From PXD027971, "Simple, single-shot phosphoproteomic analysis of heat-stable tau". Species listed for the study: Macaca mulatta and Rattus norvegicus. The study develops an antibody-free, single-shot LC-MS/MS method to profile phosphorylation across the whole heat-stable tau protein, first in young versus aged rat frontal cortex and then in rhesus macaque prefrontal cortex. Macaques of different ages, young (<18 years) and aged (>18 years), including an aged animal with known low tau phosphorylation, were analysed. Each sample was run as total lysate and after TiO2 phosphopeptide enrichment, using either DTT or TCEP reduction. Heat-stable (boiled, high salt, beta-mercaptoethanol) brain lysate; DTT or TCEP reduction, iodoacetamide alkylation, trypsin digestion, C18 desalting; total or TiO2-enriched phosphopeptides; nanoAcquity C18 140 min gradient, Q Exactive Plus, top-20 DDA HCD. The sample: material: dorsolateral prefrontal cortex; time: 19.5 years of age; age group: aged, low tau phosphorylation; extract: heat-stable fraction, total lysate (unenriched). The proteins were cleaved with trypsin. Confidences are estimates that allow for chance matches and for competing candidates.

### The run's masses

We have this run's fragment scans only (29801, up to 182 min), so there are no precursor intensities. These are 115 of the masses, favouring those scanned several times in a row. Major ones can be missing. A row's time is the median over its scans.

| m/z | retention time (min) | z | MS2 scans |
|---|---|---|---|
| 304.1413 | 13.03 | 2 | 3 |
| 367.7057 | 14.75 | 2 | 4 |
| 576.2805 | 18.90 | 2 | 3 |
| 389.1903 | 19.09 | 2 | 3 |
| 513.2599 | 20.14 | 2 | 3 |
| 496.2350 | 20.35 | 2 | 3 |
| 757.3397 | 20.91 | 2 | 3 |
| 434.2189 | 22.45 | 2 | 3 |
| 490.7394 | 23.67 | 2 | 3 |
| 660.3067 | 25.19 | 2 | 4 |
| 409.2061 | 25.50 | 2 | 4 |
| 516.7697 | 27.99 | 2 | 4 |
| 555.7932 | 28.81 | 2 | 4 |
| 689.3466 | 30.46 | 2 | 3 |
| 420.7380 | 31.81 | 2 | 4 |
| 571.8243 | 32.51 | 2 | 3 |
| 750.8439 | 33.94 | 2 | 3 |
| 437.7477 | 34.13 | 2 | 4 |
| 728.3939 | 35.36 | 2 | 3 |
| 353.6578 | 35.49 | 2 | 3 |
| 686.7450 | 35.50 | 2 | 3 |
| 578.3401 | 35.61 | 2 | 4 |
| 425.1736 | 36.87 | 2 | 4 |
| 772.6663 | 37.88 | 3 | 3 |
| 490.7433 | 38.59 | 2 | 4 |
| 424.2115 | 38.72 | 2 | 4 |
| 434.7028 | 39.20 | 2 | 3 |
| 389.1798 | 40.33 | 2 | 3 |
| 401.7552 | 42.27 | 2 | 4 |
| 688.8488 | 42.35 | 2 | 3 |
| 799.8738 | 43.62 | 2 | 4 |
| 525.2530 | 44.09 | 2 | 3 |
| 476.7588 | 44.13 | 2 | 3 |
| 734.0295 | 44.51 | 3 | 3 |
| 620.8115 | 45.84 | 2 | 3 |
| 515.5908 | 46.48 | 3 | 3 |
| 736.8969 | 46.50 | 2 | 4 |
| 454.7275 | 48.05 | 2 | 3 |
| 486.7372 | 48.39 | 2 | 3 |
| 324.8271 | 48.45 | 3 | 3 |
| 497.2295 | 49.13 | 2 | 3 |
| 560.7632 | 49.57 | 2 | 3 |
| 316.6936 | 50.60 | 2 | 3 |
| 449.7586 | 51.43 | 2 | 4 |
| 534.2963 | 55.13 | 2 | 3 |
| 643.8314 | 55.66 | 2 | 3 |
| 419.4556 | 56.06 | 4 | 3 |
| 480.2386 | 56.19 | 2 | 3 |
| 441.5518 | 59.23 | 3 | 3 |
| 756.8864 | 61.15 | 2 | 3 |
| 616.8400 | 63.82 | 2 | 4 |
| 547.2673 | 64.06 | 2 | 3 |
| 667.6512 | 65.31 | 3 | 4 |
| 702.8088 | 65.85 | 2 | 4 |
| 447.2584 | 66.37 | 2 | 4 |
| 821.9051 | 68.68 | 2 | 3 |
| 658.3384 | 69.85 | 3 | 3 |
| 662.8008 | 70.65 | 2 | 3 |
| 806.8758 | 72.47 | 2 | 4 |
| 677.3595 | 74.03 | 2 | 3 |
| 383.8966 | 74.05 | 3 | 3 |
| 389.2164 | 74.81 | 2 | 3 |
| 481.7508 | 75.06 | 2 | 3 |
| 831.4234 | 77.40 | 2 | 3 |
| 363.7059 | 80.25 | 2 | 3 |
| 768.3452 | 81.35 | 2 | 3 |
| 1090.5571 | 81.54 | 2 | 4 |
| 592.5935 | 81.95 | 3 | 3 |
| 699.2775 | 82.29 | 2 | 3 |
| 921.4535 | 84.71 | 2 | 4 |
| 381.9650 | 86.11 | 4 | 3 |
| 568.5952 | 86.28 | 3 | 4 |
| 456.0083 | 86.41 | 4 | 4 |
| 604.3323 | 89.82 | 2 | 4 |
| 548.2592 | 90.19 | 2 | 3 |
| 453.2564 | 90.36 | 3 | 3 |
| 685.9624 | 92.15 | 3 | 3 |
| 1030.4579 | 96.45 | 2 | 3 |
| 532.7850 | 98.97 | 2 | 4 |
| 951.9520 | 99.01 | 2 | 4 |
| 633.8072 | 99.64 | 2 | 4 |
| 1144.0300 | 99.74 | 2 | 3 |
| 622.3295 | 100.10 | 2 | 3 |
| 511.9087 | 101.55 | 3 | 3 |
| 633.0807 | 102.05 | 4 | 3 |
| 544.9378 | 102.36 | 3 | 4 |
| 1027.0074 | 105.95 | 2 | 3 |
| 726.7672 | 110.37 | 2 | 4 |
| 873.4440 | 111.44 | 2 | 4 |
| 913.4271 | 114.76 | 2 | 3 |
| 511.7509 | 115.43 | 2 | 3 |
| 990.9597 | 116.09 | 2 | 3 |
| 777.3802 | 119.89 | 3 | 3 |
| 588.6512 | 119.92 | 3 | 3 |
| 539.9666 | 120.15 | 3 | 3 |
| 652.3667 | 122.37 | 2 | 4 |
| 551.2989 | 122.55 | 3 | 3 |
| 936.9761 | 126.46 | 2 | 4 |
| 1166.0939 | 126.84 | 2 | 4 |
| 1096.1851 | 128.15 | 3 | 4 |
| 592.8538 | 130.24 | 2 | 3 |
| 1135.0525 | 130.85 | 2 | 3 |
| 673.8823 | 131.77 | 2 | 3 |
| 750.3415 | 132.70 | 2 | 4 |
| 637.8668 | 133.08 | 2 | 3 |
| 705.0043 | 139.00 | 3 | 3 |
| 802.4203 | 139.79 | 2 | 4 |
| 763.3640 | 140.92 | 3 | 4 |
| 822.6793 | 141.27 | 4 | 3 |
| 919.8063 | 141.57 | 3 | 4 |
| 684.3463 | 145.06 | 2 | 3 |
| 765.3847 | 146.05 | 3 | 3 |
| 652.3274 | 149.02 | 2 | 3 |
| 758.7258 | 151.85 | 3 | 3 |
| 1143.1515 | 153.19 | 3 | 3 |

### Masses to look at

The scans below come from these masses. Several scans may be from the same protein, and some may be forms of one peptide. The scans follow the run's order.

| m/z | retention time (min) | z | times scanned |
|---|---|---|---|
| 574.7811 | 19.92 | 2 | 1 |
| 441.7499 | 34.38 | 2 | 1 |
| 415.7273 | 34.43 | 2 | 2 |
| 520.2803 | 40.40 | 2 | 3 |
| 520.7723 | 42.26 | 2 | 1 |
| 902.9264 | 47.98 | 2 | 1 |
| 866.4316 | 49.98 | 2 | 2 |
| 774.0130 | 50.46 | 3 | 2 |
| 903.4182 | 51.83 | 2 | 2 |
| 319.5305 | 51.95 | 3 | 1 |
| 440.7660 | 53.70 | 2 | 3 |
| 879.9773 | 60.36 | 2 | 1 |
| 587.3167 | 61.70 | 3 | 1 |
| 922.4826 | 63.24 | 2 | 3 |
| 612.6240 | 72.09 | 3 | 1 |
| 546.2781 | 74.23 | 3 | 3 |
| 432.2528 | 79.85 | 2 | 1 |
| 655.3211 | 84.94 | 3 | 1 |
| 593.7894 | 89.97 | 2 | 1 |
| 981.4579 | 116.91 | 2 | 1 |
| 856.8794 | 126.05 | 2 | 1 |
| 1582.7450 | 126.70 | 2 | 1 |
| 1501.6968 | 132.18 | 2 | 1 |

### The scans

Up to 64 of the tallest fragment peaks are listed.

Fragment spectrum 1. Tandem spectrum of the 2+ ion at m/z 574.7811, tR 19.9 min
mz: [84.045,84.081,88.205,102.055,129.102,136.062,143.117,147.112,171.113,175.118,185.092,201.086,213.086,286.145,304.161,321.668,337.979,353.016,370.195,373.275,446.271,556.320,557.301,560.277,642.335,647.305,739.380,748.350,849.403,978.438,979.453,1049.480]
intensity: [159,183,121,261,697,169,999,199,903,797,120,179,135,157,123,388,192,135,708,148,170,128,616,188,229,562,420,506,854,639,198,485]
Fragment annotation: 175.12 y(1) +R | 304.16 y(2) +E | 560.28 y(4) +QQ | 647.31 y(5) +S | 748.35 y(6) +T | 849.40 y(7) +T | 978.44 y(8) +E | 1049.48 y(9) +A | 171.11 b(2) +VA | 286.15 y(2)-H2O | 143.12 a(2) | 201.09 int AE | 84.05 immonium E-H2O | 102.06 immonium E
Candidates, best first: {"VAETTSQQER": 0.99}

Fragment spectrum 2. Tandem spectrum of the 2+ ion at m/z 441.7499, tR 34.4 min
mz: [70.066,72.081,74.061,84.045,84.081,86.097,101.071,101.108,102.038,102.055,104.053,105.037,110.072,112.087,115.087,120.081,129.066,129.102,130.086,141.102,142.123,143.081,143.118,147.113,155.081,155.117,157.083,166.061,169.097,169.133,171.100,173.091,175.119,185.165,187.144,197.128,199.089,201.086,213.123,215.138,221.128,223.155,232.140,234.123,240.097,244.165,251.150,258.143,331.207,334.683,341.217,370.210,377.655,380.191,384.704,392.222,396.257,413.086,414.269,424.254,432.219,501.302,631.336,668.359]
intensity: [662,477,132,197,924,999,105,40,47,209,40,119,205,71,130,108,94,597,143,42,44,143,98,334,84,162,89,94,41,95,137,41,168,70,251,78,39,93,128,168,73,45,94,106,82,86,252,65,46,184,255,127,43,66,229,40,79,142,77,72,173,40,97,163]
Fragment annotation: 147.11 y(1) +K | 244.17 y(2) +P | 341.22 y(3) +P | 668.36 y(6) +PTE | 334.68 y(6)++ | 215.14 b(2) +IT | 129.10 y(1)-H2O | 130.09 y(1)-NH3 | 197.13 b(2)-H2O | 187.14 a(2) | 70.07 immonium P | 74.06 immonium T | 84.05 immonium E-H2O | 84.08 immonium K-NH3 | 86.10 immonium L/I | 101.11 immonium K | 102.06 immonium E
Candidates, best first: {"ITPTEPPK": 0.95}

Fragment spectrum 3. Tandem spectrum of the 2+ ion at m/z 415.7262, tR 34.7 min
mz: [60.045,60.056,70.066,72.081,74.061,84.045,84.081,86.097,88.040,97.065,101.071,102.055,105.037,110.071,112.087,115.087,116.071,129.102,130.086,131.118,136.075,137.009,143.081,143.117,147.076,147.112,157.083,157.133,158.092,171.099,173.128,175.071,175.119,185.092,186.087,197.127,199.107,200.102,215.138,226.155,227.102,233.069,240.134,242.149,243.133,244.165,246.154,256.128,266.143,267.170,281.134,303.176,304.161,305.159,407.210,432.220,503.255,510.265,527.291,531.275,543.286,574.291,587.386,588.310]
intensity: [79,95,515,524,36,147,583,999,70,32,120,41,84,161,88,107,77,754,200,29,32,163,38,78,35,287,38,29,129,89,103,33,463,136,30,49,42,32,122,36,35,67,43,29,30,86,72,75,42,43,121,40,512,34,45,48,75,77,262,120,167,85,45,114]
Fragment annotation: 175.12 y(1) +R | 304.16 y(2) +E | 432.22 y(3) +Q | 503.26 y(4) +A | 574.29 y(5) +A | 527.29 b(5) | 158.09 y(1)-NH3 | 240.13 b(2)-NH3 | 510.27 b(5)-NH3 | 407.21 prec-NH3++ | 84.05 immonium E-H2O | 84.08 immonium K-NH3 | 101.07 immonium Q | 102.06 immonium E | 112.09 immonium R-NH3
Candidates, best first: {"KQAAQER": 0.99}

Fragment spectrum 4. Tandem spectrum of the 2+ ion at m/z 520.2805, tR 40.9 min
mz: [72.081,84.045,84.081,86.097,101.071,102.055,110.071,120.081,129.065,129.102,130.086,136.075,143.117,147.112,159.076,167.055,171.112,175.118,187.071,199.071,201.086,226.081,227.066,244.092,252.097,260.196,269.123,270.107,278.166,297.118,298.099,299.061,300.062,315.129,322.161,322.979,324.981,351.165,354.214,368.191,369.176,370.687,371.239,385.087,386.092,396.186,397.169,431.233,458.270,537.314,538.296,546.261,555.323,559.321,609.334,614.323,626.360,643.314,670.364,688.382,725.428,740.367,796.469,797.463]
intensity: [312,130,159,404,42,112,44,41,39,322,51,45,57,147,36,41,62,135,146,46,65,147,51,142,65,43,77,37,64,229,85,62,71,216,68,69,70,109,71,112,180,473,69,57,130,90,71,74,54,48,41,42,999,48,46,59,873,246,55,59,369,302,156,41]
Fragment annotation: 175.12 y(1) +R | 371.24 y(3) +PV | 458.27 y(4) +S | 555.32 y(5) +P | 278.17 y(5)++ | 626.36 y(6) +A | 725.43 y(7) +V | 796.47 y(8) +A | 244.09 b(2) +EN | 315.13 b(3) +A | 354.21 y(3)-NH3 | 537.31 y(5)-H2O | 538.30 y(5)-NH3 | 609.33 y(6)-NH3 | 226.08 b(2)-H2O | 227.07 b(2)-NH3 | 297.12 b(3)-H2O | 298.10 b(3)-NH3 | 396.19 b(4)-H2O | 397.17 b(4)-NH3 | 102.06 a(1) | 143.12 int AV-CO | 171.11 int AV | 72.08 immonium V | 84.05 immonium E-H2O
Candidates, best first: {"ENAVAPSPVR": 0.99}

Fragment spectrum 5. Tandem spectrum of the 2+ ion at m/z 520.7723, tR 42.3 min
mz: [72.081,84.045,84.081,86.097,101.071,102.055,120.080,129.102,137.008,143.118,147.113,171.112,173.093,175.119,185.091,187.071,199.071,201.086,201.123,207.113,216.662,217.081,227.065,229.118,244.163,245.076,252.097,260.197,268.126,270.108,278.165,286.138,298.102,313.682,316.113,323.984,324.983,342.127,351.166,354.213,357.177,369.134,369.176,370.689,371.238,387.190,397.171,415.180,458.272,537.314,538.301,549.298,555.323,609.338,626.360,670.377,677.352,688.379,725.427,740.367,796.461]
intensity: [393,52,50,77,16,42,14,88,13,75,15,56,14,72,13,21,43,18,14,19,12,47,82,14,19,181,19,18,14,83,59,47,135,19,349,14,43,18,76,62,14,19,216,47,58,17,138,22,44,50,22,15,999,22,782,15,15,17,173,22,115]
Relative to scan 4, this peptide measures about 0.98 Da heavier. Recurring here: scan 4's y(1), y(3), y(4), y(5), y(5)++, y(6), y(7) and y(8). Moved by the same mass: that scan's b(2) to 245.08, b(3) to 316.11.
Fragment annotation: 175.12 y(1) +R | 371.24 y(3) +PV | 458.27 y(4) +S | 555.32 y(5) +P | 278.17 y(5)++ | 626.36 y(6) +A | 313.68 y(6)++ | 725.43 y(7) +V | 796.46 y(8) +A | 245.08 b(2) +EN(deam) | 316.11 b(3) +A | 415.18 b(4) +V | 354.21 y(3)-NH3 | 537.31 y(5)-H2O | 538.30 y(5)-NH3 | 609.34 y(6)-NH3 | 227.07 b(2)-H2O | 298.10 b(3)-H2O | 397.17 b(4)-H2O | 102.06 a(1) | 217.08 a(2) | 143.12 int AV-CO | 171.11 int AV | 185.09 int PS | 187.07 int N(deam)A | 286.14 int N(deam)AV | 357.18 int N(deam)AVA | 72.08 immonium V | 84.05 immonium E-H2O
Candidates, best first: {"EN(deam)AVAPSPVR": 0.98}

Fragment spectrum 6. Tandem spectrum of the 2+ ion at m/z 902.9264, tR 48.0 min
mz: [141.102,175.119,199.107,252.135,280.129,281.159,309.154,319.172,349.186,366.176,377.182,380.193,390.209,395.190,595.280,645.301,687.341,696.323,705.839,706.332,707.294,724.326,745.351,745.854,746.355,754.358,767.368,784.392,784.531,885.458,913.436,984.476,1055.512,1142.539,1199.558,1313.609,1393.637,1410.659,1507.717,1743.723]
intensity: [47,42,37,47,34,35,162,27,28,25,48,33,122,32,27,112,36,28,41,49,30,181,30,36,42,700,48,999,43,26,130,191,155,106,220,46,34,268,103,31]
Fragment annotation: 175.12 y(1) +R | 319.17 y(3) +GS | 390.21 y(4) +A | 687.34 y(7) +PAE | 784.39 y(8) +P | 913.44 y(9) +E | 984.48 y(10) +A | 1055.51 y(11) +A | 1142.54 y(12) +S | 1199.56 y(13) +G | 1313.61 y(14) +N | 1410.66 y(15) +P | 705.84 y(15)++ | 1507.72 y(16) +P | 754.36 y(16)++ | 395.19 b(4) | 767.37 y(8)-NH3 | 1393.64 y(15)-NH3 | 745.35 y(16)-H2O++ | 745.85 y(16)-NH3++ | 280.13 b(3)-H2O | 377.18 b(4)-H2O | 645.30 b(7)-H2O | 199.11 a(2) | 309.15 int PPN | 366.18 int PPNG | 380.19 int APPN | 746.36 y(16)-NH3++ isotope
Candidates, best first: {"EPAPPNGSAAEPPAEAGSR": 0.99}

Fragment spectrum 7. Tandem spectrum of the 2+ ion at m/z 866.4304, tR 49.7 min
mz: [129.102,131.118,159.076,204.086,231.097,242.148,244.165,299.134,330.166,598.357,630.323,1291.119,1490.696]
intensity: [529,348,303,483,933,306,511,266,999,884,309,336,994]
Fragment annotation: 244.17 y(2) +PK | 598.36 y(6) | 231.10 b(2) +TE | 330.17 b(3) +V | 129.10 y(1)-H2O | 159.08 int GT
Candidates, best first: {"TEVVM(ox)NSQQTPVGTPK": 0.90}

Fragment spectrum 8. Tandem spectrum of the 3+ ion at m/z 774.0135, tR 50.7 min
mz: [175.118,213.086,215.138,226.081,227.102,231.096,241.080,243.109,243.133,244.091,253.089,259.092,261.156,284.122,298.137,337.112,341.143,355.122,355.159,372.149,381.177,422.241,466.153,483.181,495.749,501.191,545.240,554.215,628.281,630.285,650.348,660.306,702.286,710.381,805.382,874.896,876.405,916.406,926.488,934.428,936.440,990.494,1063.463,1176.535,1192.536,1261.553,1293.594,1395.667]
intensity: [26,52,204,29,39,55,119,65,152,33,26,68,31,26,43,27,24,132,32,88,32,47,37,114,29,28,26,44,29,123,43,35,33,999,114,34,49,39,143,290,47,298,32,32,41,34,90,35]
Fragment annotation: 422.24 y(3) +M(ox)KK | 650.35 y(5) +LD | 990.49 y(8) +PQD | 495.75 y(8)++ | 1192.54 y(10) +SD | 1293.59 y(11) +T | 874.90 y(16)++ | 259.09 b(2) +EE | 501.19 b(4) +NQ | 876.41 y(7)-NH3 | 926.49 y(8)-CH4SO | 241.08 b(2)-H2O | 355.12 b(3)-H2O | 483.18 b(4)-H2O | 554.22 b(5)-H2O | 231.10 a(2) | 284.12 int GPE | 298.14 int PEA | 341.14 int DPQ | 355.16 int AGPE | 372.15 int ENQ
Candidates, best first: {"EENQAGPEATTSDPQDLDM(ox)KK": 0.90}

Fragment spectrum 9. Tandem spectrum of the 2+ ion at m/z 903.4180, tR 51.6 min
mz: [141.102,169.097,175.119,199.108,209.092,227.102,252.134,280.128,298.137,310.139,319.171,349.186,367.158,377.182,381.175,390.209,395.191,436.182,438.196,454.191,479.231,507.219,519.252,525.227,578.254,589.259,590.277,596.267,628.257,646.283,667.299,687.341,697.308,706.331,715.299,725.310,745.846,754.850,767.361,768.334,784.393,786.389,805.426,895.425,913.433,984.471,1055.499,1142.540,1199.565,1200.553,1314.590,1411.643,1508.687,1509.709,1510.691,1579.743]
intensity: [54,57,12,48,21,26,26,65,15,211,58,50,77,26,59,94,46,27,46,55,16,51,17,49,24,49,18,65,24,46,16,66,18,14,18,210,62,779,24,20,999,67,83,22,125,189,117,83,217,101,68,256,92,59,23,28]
Against scan 6, this peptide measures about 0.98 Da heavier. The peaks in common include scan 6's y(4), y(7), y(8), y(9), y(10), y(11), y(12) and y(13). Shifted by that mass, divided by the ion's charge: scan 6's y(14) to 1314.59, y(15) to 1411.64, y(15)++ to 706.33, y(16) to 1508.69, y(16)++ to 754.85.
Fragment annotation: 175.12 y(1) +R | 319.17 y(3) +GS | 390.21 y(4) +A | 519.25 y(5) +E | 687.34 y(7) +PA | 784.39 y(8) +P | 913.43 y(9) +E | 984.47 y(10) +A | 1055.50 y(11) +A | 1142.54 y(12) +S | 1199.57 y(13) +G | 1314.59 y(14) +N(deam) | 1411.64 y(15) +P | 706.33 y(15)++ | 1508.69 y(16) +P | 754.85 y(16)++ | 1579.74 y(17) +A | 227.10 b(2) +EP | 298.14 b(3) +A | 395.19 b(4) +P | 767.36 y(8)-NH3 | 895.43 y(9)-H2O | 745.85 y(16)-H2O++ | 209.09 b(2)-H2O | 280.13 b(3)-H2O | 377.18 b(4)-H2O | 589.26 b(6)-H2O | 646.28 b(7)-H2O | 199.11 a(2) | 141.10 int PA-CO | 169.10 int PA | 310.14 int PPN(deam) | 367.16 int PPN(deam)G | 381.18 int APPN(deam) | 454.19 int PPN(deam)GS | 525.23 int PPN(deam)GSA
Candidates, best first: {"EPAPPN(deam)GSAAEPPAEAGSR": 0.99}

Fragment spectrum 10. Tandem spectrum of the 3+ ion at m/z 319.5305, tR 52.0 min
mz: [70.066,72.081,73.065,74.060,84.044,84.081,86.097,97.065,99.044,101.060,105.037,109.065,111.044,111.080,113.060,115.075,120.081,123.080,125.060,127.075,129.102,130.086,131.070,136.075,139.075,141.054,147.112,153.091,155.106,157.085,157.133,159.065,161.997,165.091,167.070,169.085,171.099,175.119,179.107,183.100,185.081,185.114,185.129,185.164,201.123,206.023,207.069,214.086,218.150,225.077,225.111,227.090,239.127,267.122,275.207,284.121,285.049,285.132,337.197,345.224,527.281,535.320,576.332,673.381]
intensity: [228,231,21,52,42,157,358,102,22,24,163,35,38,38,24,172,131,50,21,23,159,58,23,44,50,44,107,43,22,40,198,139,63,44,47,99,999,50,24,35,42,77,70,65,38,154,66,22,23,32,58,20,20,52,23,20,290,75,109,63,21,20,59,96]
Fragment annotation: 147.11 y(1) +K | 74.06 y(1)++ | 275.21 y(2) +K | 576.33 y(5) +DSV | 673.38 y(6) +P | 337.20 y(6)++ | 185.13 b(2) +AL | 129.10 y(1)-H2O | 130.09 y(1)-NH3 | 157.13 a(2) | 527.28 int PDSVK | 70.07 immonium P | 72.08 immonium V | 84.08 immonium K-NH3 | 86.10 immonium L/I
Candidates, best first: {"ALVPDSVKK": 0.98}

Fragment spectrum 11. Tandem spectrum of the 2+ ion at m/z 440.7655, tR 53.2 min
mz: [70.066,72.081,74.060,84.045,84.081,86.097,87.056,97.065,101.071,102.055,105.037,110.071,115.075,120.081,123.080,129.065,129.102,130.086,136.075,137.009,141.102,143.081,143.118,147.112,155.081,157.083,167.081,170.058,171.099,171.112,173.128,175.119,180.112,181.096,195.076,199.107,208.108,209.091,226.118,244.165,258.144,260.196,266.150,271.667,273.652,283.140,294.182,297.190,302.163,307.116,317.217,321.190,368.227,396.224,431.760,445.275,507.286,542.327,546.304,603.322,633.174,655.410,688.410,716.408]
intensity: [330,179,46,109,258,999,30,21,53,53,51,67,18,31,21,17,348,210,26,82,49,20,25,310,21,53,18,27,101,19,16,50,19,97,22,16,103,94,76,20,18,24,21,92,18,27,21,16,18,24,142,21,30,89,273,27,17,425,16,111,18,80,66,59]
Fragment annotation: 147.11 y(1) +K | 260.20 y(2) +I | 317.22 y(3) +G | 445.28 y(4) +Q | 542.33 y(5) +P | 271.67 y(5)++ | 655.41 y(6) +L | 226.12 b(2) +QP | 129.10 y(1)-H2O | 130.09 y(1)-NH3 | 208.11 b(2)-H2O | 209.09 b(2)-NH3 | 321.19 b(3)-H2O | 546.30 b(5)-H2O | 603.32 b(6)-H2O | 716.41 b(7)-H2O | 101.07 a(1) | 431.76 prec-H2O++ | 143.12 int GI-CO | 171.11 int GI | 283.14 int PQG | 396.22 int LPQG | 70.07 immonium P | 84.05 immonium Q-NH3 | 84.08 immonium K-NH3 | 86.10 immonium L/I
Candidates, best first: {"QPLPQGIK": 0.99}

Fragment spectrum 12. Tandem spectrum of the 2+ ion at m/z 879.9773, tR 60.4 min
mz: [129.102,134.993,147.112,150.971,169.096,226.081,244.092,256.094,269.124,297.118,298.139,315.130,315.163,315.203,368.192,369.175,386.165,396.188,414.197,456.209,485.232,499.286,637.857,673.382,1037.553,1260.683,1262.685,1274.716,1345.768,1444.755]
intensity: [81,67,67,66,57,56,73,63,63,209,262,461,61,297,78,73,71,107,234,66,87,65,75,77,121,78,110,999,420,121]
Relative to scan 4, the neutral mass is about 719.39 Da heavier. The peaks in common include scan 4's b(2) and b(3). Shifted by that mass, divided by the ion's charge: scan 4's y(5) to 1274.72 (y(13) here), y(5)++ to 637.86 (y(13)++ here), y(6) to 1345.77 (y(14) here).
Fragment annotation: 147.11 y(1) +K | 315.20 y(3) +PA | 499.29 y(5) +PS | 1274.72 y(13) | 637.86 y(13)++ | 1345.77 y(14) +A | 673.38 y(14)++ | 244.09 b(2) +EN | 315.13 b(3) +A | 414.20 b(4) +V | 485.23 b(5) +A | 1260.68 b(13) | 1444.76 b(15) +PS | 129.10 y(1)-H2O | 226.08 b(2)-H2O | 297.12 b(3)-H2O | 396.19 b(4)-H2O | 169.10 int AP
Candidates, best first: {"ENAVAPSPVRAPAPSPAK": 0.90}

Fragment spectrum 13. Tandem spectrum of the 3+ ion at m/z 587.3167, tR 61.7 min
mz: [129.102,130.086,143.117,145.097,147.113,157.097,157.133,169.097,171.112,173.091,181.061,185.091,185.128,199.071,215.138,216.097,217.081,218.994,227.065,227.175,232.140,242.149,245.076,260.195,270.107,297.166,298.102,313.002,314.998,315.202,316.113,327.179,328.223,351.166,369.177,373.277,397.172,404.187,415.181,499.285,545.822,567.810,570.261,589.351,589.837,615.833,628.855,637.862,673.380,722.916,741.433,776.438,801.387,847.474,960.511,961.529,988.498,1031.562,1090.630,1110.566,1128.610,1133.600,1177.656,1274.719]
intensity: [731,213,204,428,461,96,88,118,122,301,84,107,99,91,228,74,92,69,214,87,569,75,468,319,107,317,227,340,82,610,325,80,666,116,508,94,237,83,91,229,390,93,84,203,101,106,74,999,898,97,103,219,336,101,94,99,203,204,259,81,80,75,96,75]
Against scan 12, this peptide measures about 0.99 Da heavier. Shared peaks include scan 12's y(1), y(3), y(5), y(13), y(13)++ and y(14)++. Moved by the same mass: that scan's b(2) to 245.08, b(3) to 316.11, b(4) to 415.18.
Fragment annotation: 147.11 y(1) +K | 315.20 y(3) +PA | 499.29 y(5) +PS | 1090.63 y(11) | 545.82 y(11)++ | 1177.66 y(12) +S | 1274.72 y(13) +P | 637.86 y(13)++ | 673.38 y(14)++ +A | 722.92 y(15)++ +V | 245.08 b(2) +EN(deam) | 316.11 b(3) +A | 415.18 b(4) +V | 129.10 y(1)-H2O | 130.09 y(1)-NH3 | 628.86 y(13)-H2O++ | 227.07 b(2)-H2O | 298.10 b(3)-H2O | 397.17 b(4)-H2O | 217.08 a(2) | 143.12 int AV-CO | 157.10 int PS-CO | 169.10 int AP | 171.11 int AV | 185.09 int PS | 242.15 int AVA
Candidates, best first: {"EN(deam)AVAPSPVRAPAPSPAK": 0.98}

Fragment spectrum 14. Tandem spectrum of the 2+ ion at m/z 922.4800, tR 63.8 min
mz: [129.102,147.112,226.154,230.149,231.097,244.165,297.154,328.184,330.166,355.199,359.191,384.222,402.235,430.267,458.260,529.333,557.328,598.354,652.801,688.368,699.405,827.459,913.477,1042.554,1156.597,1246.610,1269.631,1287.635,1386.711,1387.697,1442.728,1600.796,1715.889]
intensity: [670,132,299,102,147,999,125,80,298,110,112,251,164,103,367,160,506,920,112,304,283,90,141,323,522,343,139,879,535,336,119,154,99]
Fragment annotation: 147.11 y(1) +K | 244.17 y(2) +P | 402.24 y(4) +GT | 598.35 y(6) +PV | 699.41 y(7) +T | 827.46 y(8) +Q | 1042.55 y(10) +SQ | 1156.60 y(11) +N | 1287.64 y(12) +M | 1386.71 y(13) +V | 230.15 b(2) +KT | 359.19 b(3) +E | 458.26 b(4) +V | 557.33 b(5) +V | 688.37 b(6) +M | 1246.61 b(11) | 1442.73 b(13) +PV | 1600.80 b(15) +GT | 129.10 y(1)-H2O | 226.15 y(2)-H2O | 328.18 y(3)-NH3 | 384.22 y(4)-H2O | 1269.63 y(12)-H2O | 430.27 a(4) | 529.33 a(5) | 913.48 prec-H2O++ | 231.10 int TE | 330.17 int TEV | 355.20 int TPVG
Candidates, best first: {"KTEVVMNSQQTPVGTPK": 0.99}

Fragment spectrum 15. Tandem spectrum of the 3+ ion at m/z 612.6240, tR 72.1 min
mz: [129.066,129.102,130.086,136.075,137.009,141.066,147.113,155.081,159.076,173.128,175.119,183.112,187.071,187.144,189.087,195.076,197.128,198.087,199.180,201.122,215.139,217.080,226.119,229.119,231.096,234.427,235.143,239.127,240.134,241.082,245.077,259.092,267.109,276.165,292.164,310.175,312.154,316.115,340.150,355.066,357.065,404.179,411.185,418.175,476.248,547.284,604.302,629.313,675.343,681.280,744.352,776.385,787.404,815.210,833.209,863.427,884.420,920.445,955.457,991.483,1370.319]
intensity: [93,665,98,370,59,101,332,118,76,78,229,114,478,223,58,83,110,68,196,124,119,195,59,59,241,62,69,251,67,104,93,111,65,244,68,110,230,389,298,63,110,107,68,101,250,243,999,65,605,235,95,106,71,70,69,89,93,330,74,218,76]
Fragment annotation: 175.12 y(1) +R | 276.17 y(2) +T | 476.25 y(4) +AE | 547.28 y(5) +A | 604.30 y(6) +G | 675.34 y(7) +A | 776.39 y(8) +T | 863.43 y(9) +S | 920.45 y(10) +G | 991.48 y(11) +A | 187.07 b(2) +AD | 316.12 b(3) +E | 629.31 b(6) +VTL | 159.08 a(2) | 129.07 int AG | 173.13 int VT-CO | 183.11 int VT-H2O | 187.14 int TL-CO | 189.09 int ST | 197.13 int TL-H2O | 201.12 int VT | 215.14 int TL | 217.08 int SE | 229.12 int EV | 231.10 int ET | 245.08 int DE
Candidates, best first: {"ADEVTLSEAGSTAGAAETR": 0.99}

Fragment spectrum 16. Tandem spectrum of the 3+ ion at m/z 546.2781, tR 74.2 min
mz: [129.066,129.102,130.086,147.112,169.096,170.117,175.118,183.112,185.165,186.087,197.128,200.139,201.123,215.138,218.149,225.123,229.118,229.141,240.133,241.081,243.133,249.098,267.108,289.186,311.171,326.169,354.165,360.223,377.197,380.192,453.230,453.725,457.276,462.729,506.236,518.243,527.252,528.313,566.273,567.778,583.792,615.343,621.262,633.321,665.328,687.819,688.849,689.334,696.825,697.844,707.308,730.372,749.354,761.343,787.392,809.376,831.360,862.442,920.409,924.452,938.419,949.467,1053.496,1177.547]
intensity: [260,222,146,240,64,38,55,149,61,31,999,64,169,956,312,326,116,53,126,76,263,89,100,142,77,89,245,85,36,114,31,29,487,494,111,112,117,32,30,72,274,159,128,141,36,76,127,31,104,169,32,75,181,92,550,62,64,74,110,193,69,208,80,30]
Fragment annotation: 147.11 y(1) +K | 218.15 y(2) +A | 289.19 y(3) +A | 360.22 y(4) +A | 457.28 y(5) +P | 229.14 y(5)++ | 528.31 y(6) +A | 615.34 y(7) +S | 730.37 y(8) +D | 787.39 y(9) +G | 924.45 y(10) +H | 462.73 y(10)++ | 1053.50 y(11) +E | 527.25 y(11)++ | 583.79 y(12)++ +L | 633.32 y(13)++ +V | 697.84 y(14)++ +E | 243.13 b(2) +EI | 129.10 y(1)-H2O | 130.09 y(1)-NH3 | 200.14 y(2)-H2O | 201.12 y(2)-NH3 | 453.73 y(10)-H2O++ | 518.24 y(11)-H2O++ | 689.33 y(14)-NH3++ | 225.12 b(2)-H2O | 354.17 b(3)-H2O | 453.23 b(4)-H2O | 215.14 a(2) | 169.10 int AP | 229.12 int EV | 240.13 int APA | 249.10 int EH-H2O | 267.11 int EH | 311.17 int APAA | 380.19 int LEH
Candidates, best first: {"EIEVLEHGDSAPAAAK": 0.99}
Likely interfering peptide: LEEEGQSLKDEMAR [z=3] - 175.12 y(1) | 377.20 y(3) | 506.24 y(4) | 621.26 y(5) | 749.35 y(6) | 862.44 y(7) | 949.47 y(8)

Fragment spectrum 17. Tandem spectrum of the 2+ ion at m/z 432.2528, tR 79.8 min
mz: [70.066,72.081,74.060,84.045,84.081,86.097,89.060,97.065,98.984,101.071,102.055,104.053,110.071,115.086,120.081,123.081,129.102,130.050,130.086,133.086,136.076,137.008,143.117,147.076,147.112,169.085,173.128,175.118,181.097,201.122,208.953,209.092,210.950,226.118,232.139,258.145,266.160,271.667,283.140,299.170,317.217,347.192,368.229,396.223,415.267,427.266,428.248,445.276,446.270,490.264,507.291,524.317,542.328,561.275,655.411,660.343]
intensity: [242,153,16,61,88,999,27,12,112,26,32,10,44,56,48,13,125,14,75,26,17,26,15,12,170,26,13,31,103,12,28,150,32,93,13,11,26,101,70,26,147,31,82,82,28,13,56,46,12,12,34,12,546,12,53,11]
Compared with scan 11, this peptide measures about 17.03 Da lighter. Shared peaks include scan 11's y(1), y(3), y(4), y(5), y(5)++ and y(6). Shifted by that mass: scan 11's b(2) to 209.09.
Fragment annotation: 147.11 y(1) +K | 317.22 y(3) +GI | 445.28 y(4) +Q | 542.33 y(5) +P | 271.67 y(5)++ | 655.41 y(6) +L | 209.09 b(2) +(pyro)-QP | 129.10 y(1)-H2O | 130.09 y(1)-NH3 | 427.27 y(4)-H2O | 428.25 y(4)-NH3 | 84.05 a(1) | 181.10 a(2) | 226.12 int PQ | 283.14 int PQG | 299.17 int QGI | 396.22 int LPQG | 70.07 immonium P | 84.08 immonium K-NH3 | 86.10 immonium L/I | 101.07 immonium Q
Candidates, best first: {"(pyro)-QPLPQGIK": 0.99}

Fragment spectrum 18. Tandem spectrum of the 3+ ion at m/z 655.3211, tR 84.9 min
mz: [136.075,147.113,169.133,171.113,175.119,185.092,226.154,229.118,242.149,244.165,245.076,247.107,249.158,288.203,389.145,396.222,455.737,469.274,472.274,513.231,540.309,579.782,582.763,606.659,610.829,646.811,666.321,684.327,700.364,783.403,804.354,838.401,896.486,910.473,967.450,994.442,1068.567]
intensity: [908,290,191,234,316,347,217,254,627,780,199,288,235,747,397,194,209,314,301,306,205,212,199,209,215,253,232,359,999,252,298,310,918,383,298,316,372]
Fragment annotation: 147.11 y(1) +K | 244.17 y(2) +P | 469.27 y(4) +PQ | 540.31 y(5) +A | 910.47 y(8) +PSW | 455.74 y(8)++ | 684.33 b(6) | 838.40 b(8) +PG | 967.45 b(9) +E | 226.15 y(2)-H2O | 666.32 b(6)-H2O
Candidates, best first: {"RPEVDSPGESPSWAPQPK": 0.90}

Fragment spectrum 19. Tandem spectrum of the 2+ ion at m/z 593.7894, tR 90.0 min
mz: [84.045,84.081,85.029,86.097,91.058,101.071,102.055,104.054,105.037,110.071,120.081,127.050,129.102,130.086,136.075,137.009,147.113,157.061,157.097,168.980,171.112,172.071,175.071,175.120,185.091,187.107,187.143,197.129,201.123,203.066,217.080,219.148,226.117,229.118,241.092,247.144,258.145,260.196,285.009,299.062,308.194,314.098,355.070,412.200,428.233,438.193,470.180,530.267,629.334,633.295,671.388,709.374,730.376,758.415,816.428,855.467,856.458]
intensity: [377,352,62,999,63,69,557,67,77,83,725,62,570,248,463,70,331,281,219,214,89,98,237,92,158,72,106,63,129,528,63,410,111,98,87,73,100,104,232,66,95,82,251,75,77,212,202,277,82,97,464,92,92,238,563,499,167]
Fragment annotation: 147.11 y(1) +K | 260.20 y(2) +L | 671.39 y(5) +PQW | 758.42 y(6) +S | 855.47 y(7) +P | 428.23 y(7)++ | 203.07 b(2) +SD | 129.10 y(1)-H2O | 130.09 y(1)-NH3 | 314.10 b(3)-H2O | 175.07 a(2) | 412.20 int PQW | 84.05 immonium E-H2O | 84.08 immonium K-NH3 | 86.10 immonium L/I | 101.07 immonium Q | 102.06 immonium E
Candidates, best first: {"SDEPSPQWLK": 0.99}

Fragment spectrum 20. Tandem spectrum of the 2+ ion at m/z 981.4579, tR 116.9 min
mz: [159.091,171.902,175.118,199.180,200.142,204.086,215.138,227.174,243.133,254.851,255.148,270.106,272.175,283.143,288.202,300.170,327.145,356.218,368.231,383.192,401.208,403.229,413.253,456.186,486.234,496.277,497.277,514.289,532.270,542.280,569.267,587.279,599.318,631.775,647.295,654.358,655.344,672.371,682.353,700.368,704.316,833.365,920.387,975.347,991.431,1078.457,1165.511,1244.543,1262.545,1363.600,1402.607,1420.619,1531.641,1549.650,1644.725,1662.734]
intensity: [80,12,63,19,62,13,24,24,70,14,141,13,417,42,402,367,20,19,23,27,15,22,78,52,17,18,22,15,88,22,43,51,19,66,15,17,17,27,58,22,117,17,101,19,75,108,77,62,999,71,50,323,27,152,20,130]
Fragment annotation: 175.12 y(1) +R | 288.20 y(2) +L | 403.23 y(3) +D | 532.27 y(4) +E | 647.30 y(5) +D | 704.32 y(6) +G | 833.37 y(7) +E | 920.39 y(8) +S | 991.43 y(9) +A | 1078.46 y(10) +S | 1165.51 y(11) +S | 1262.55 y(12) +P | 631.78 y(12)++ | 1363.60 y(13) +T | 1420.62 y(14) +G | 1549.65 y(15) +E | 1662.73 y(16) +L | 300.17 b(2) +WL | 413.25 b(3) +L | 599.32 b(5) +EG | 700.37 b(6) +T | 1244.54 y(12)-H2O | 1402.61 y(14)-H2O | 1531.64 y(15)-H2O | 1644.73 y(16)-H2O | 682.35 b(6)-H2O | 272.18 a(2) | 672.37 a(6) | 199.18 int LL-CO | 215.14 int LE-CO | 227.17 int LL | 243.13 int LE | 356.22 int LLE | 159.09 immonium W
Candidates, best first: {"WLLEGTPSSASEGDEDLR": 0.99}

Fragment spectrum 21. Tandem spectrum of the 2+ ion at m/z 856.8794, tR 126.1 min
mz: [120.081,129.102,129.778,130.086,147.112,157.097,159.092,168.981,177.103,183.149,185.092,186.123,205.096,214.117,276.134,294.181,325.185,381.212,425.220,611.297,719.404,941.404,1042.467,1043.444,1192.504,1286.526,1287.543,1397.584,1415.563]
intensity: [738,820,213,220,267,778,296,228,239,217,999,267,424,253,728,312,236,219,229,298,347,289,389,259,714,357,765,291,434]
Fragment annotation: 147.11 y(1) +K | 294.18 y(2) +F | 425.22 y(3) +M | 611.30 y(4) +W | 941.40 y(7) +DNT | 1042.47 y(8) +T | 1286.53 y(10) +DE | 1415.56 y(11) +E | 185.09 b(2) +SP | 129.10 y(1)-H2O | 130.09 y(1)-NH3 | 1397.58 y(11)-H2O | 157.10 a(2) | 120.08 immonium F | 159.09 immonium W
Candidates, best first: {"SPLEDETDNTWMFK": 0.99}

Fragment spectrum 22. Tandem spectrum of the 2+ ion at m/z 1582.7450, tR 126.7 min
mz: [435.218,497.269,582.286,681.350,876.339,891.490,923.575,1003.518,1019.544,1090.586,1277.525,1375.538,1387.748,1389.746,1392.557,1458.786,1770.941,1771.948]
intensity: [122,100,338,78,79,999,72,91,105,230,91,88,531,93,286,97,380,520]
Fragment annotation: 435.22 y(4) | 582.29 y(5) +F | 681.35 y(6) +V | 891.49 y(8) +PL | 1019.54 y(9) +Q | 1090.59 y(10) +A | 1387.75 y(13) +PSL | 1458.79 y(14) +A | 1770.94 y(17) +PSQ | 497.27 int PSLAQ | 1771.95 y(17) isotope
Candidates, best first: {"TPSSM(ox)ENDSSNLDPSQAPSLAQPLVFSNSK": 0.90}

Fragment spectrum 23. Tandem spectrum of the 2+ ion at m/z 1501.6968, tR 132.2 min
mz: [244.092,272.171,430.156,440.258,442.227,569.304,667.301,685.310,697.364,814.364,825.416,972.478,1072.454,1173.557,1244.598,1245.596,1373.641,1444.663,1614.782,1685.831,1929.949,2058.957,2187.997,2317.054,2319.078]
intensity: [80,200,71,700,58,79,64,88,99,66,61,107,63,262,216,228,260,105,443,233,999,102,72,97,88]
Fragment annotation: nothing assigned
Candidates, best first: unknown

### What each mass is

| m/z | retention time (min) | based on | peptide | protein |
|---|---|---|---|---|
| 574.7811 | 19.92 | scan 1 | VAETTSQQER | PALM |
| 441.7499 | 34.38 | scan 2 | ITPTEPPK | ITSN1 |
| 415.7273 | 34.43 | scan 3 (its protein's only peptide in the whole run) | KQAAQER | Cep295 (rests on one peptide) |
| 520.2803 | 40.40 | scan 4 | ENAVAPSPVR | PALM |
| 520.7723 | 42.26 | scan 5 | EN(deam)AVAPSPVR | PALM |
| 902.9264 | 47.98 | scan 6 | EPAPPNGSAAEPPAEAGSR | PALM |
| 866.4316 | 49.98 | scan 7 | TEVVM(ox)NSQQTPVGTPK | PALM |
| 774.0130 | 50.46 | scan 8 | EENQAGPEATTSDPQDLDM(ox)KK | PALM |
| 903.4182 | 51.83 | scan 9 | EPAPPN(deam)GSAAEPPAEAGSR | PALM |
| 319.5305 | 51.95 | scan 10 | ALVPDSVKK | ENY2 |
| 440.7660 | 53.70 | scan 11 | QPLPQGIK | PALM |
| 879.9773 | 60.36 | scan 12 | ENAVAPSPVRAPAPSPAK | PALM |
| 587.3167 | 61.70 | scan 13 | EN(deam)AVAPSPVRAPAPSPAK | PALM |
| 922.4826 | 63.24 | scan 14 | KTEVVMNSQQTPVGTPK | PALM |
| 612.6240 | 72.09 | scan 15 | ADEVTLSEAGSTAGAAETR | PALM |
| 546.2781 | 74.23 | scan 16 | EIEVLEHGDSAPAAAK | PALM |
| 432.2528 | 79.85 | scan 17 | (pyro)-QPLPQGIK | PALM |
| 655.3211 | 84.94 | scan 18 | RPEVDSPGESPSWAPQPK | Tankyrase 1-binding protein C-terminal domain-containing protein (G7N3G3) |
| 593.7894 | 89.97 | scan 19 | SDEPSPQWLK | Tankyrase 1-binding protein C-terminal domain-containing protein (G7N3G3) |
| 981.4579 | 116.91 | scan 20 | WLLEGTPSSASEGDEDLR | PALM |
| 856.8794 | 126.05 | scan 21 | SPLEDETDNTWMFK | Tankyrase 1-binding protein C-terminal domain-containing protein (G7N3G3) |
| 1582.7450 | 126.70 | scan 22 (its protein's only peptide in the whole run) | TPSSM(ox)ENDSSNLDPSQAPSLAQPLVFSNSK | Ubap2l (rests on one peptide) |
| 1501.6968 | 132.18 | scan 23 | unknown | - |

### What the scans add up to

- Scans 1, 4, 5, 6, 7, 8, 9, 11, 12, 13, 14, 15, 16, 17 and 20: 11 peptides of Paralemmin-1 (PALM, A0A1D5QN16). These scans cover residues 5-14, 54-71, 94-127, 131-147, 197-204, 239-257 and 339-378 of its 387 residues.
- Scans 18, 19 and 21: 3 peptides of Tankyrase 1-binding protein C-terminal domain-containing protein (EGK_02883, G7N3G3). These scans cover residues 1677-1690, 1741-1758 and 1784-1793 of its 1808 residues.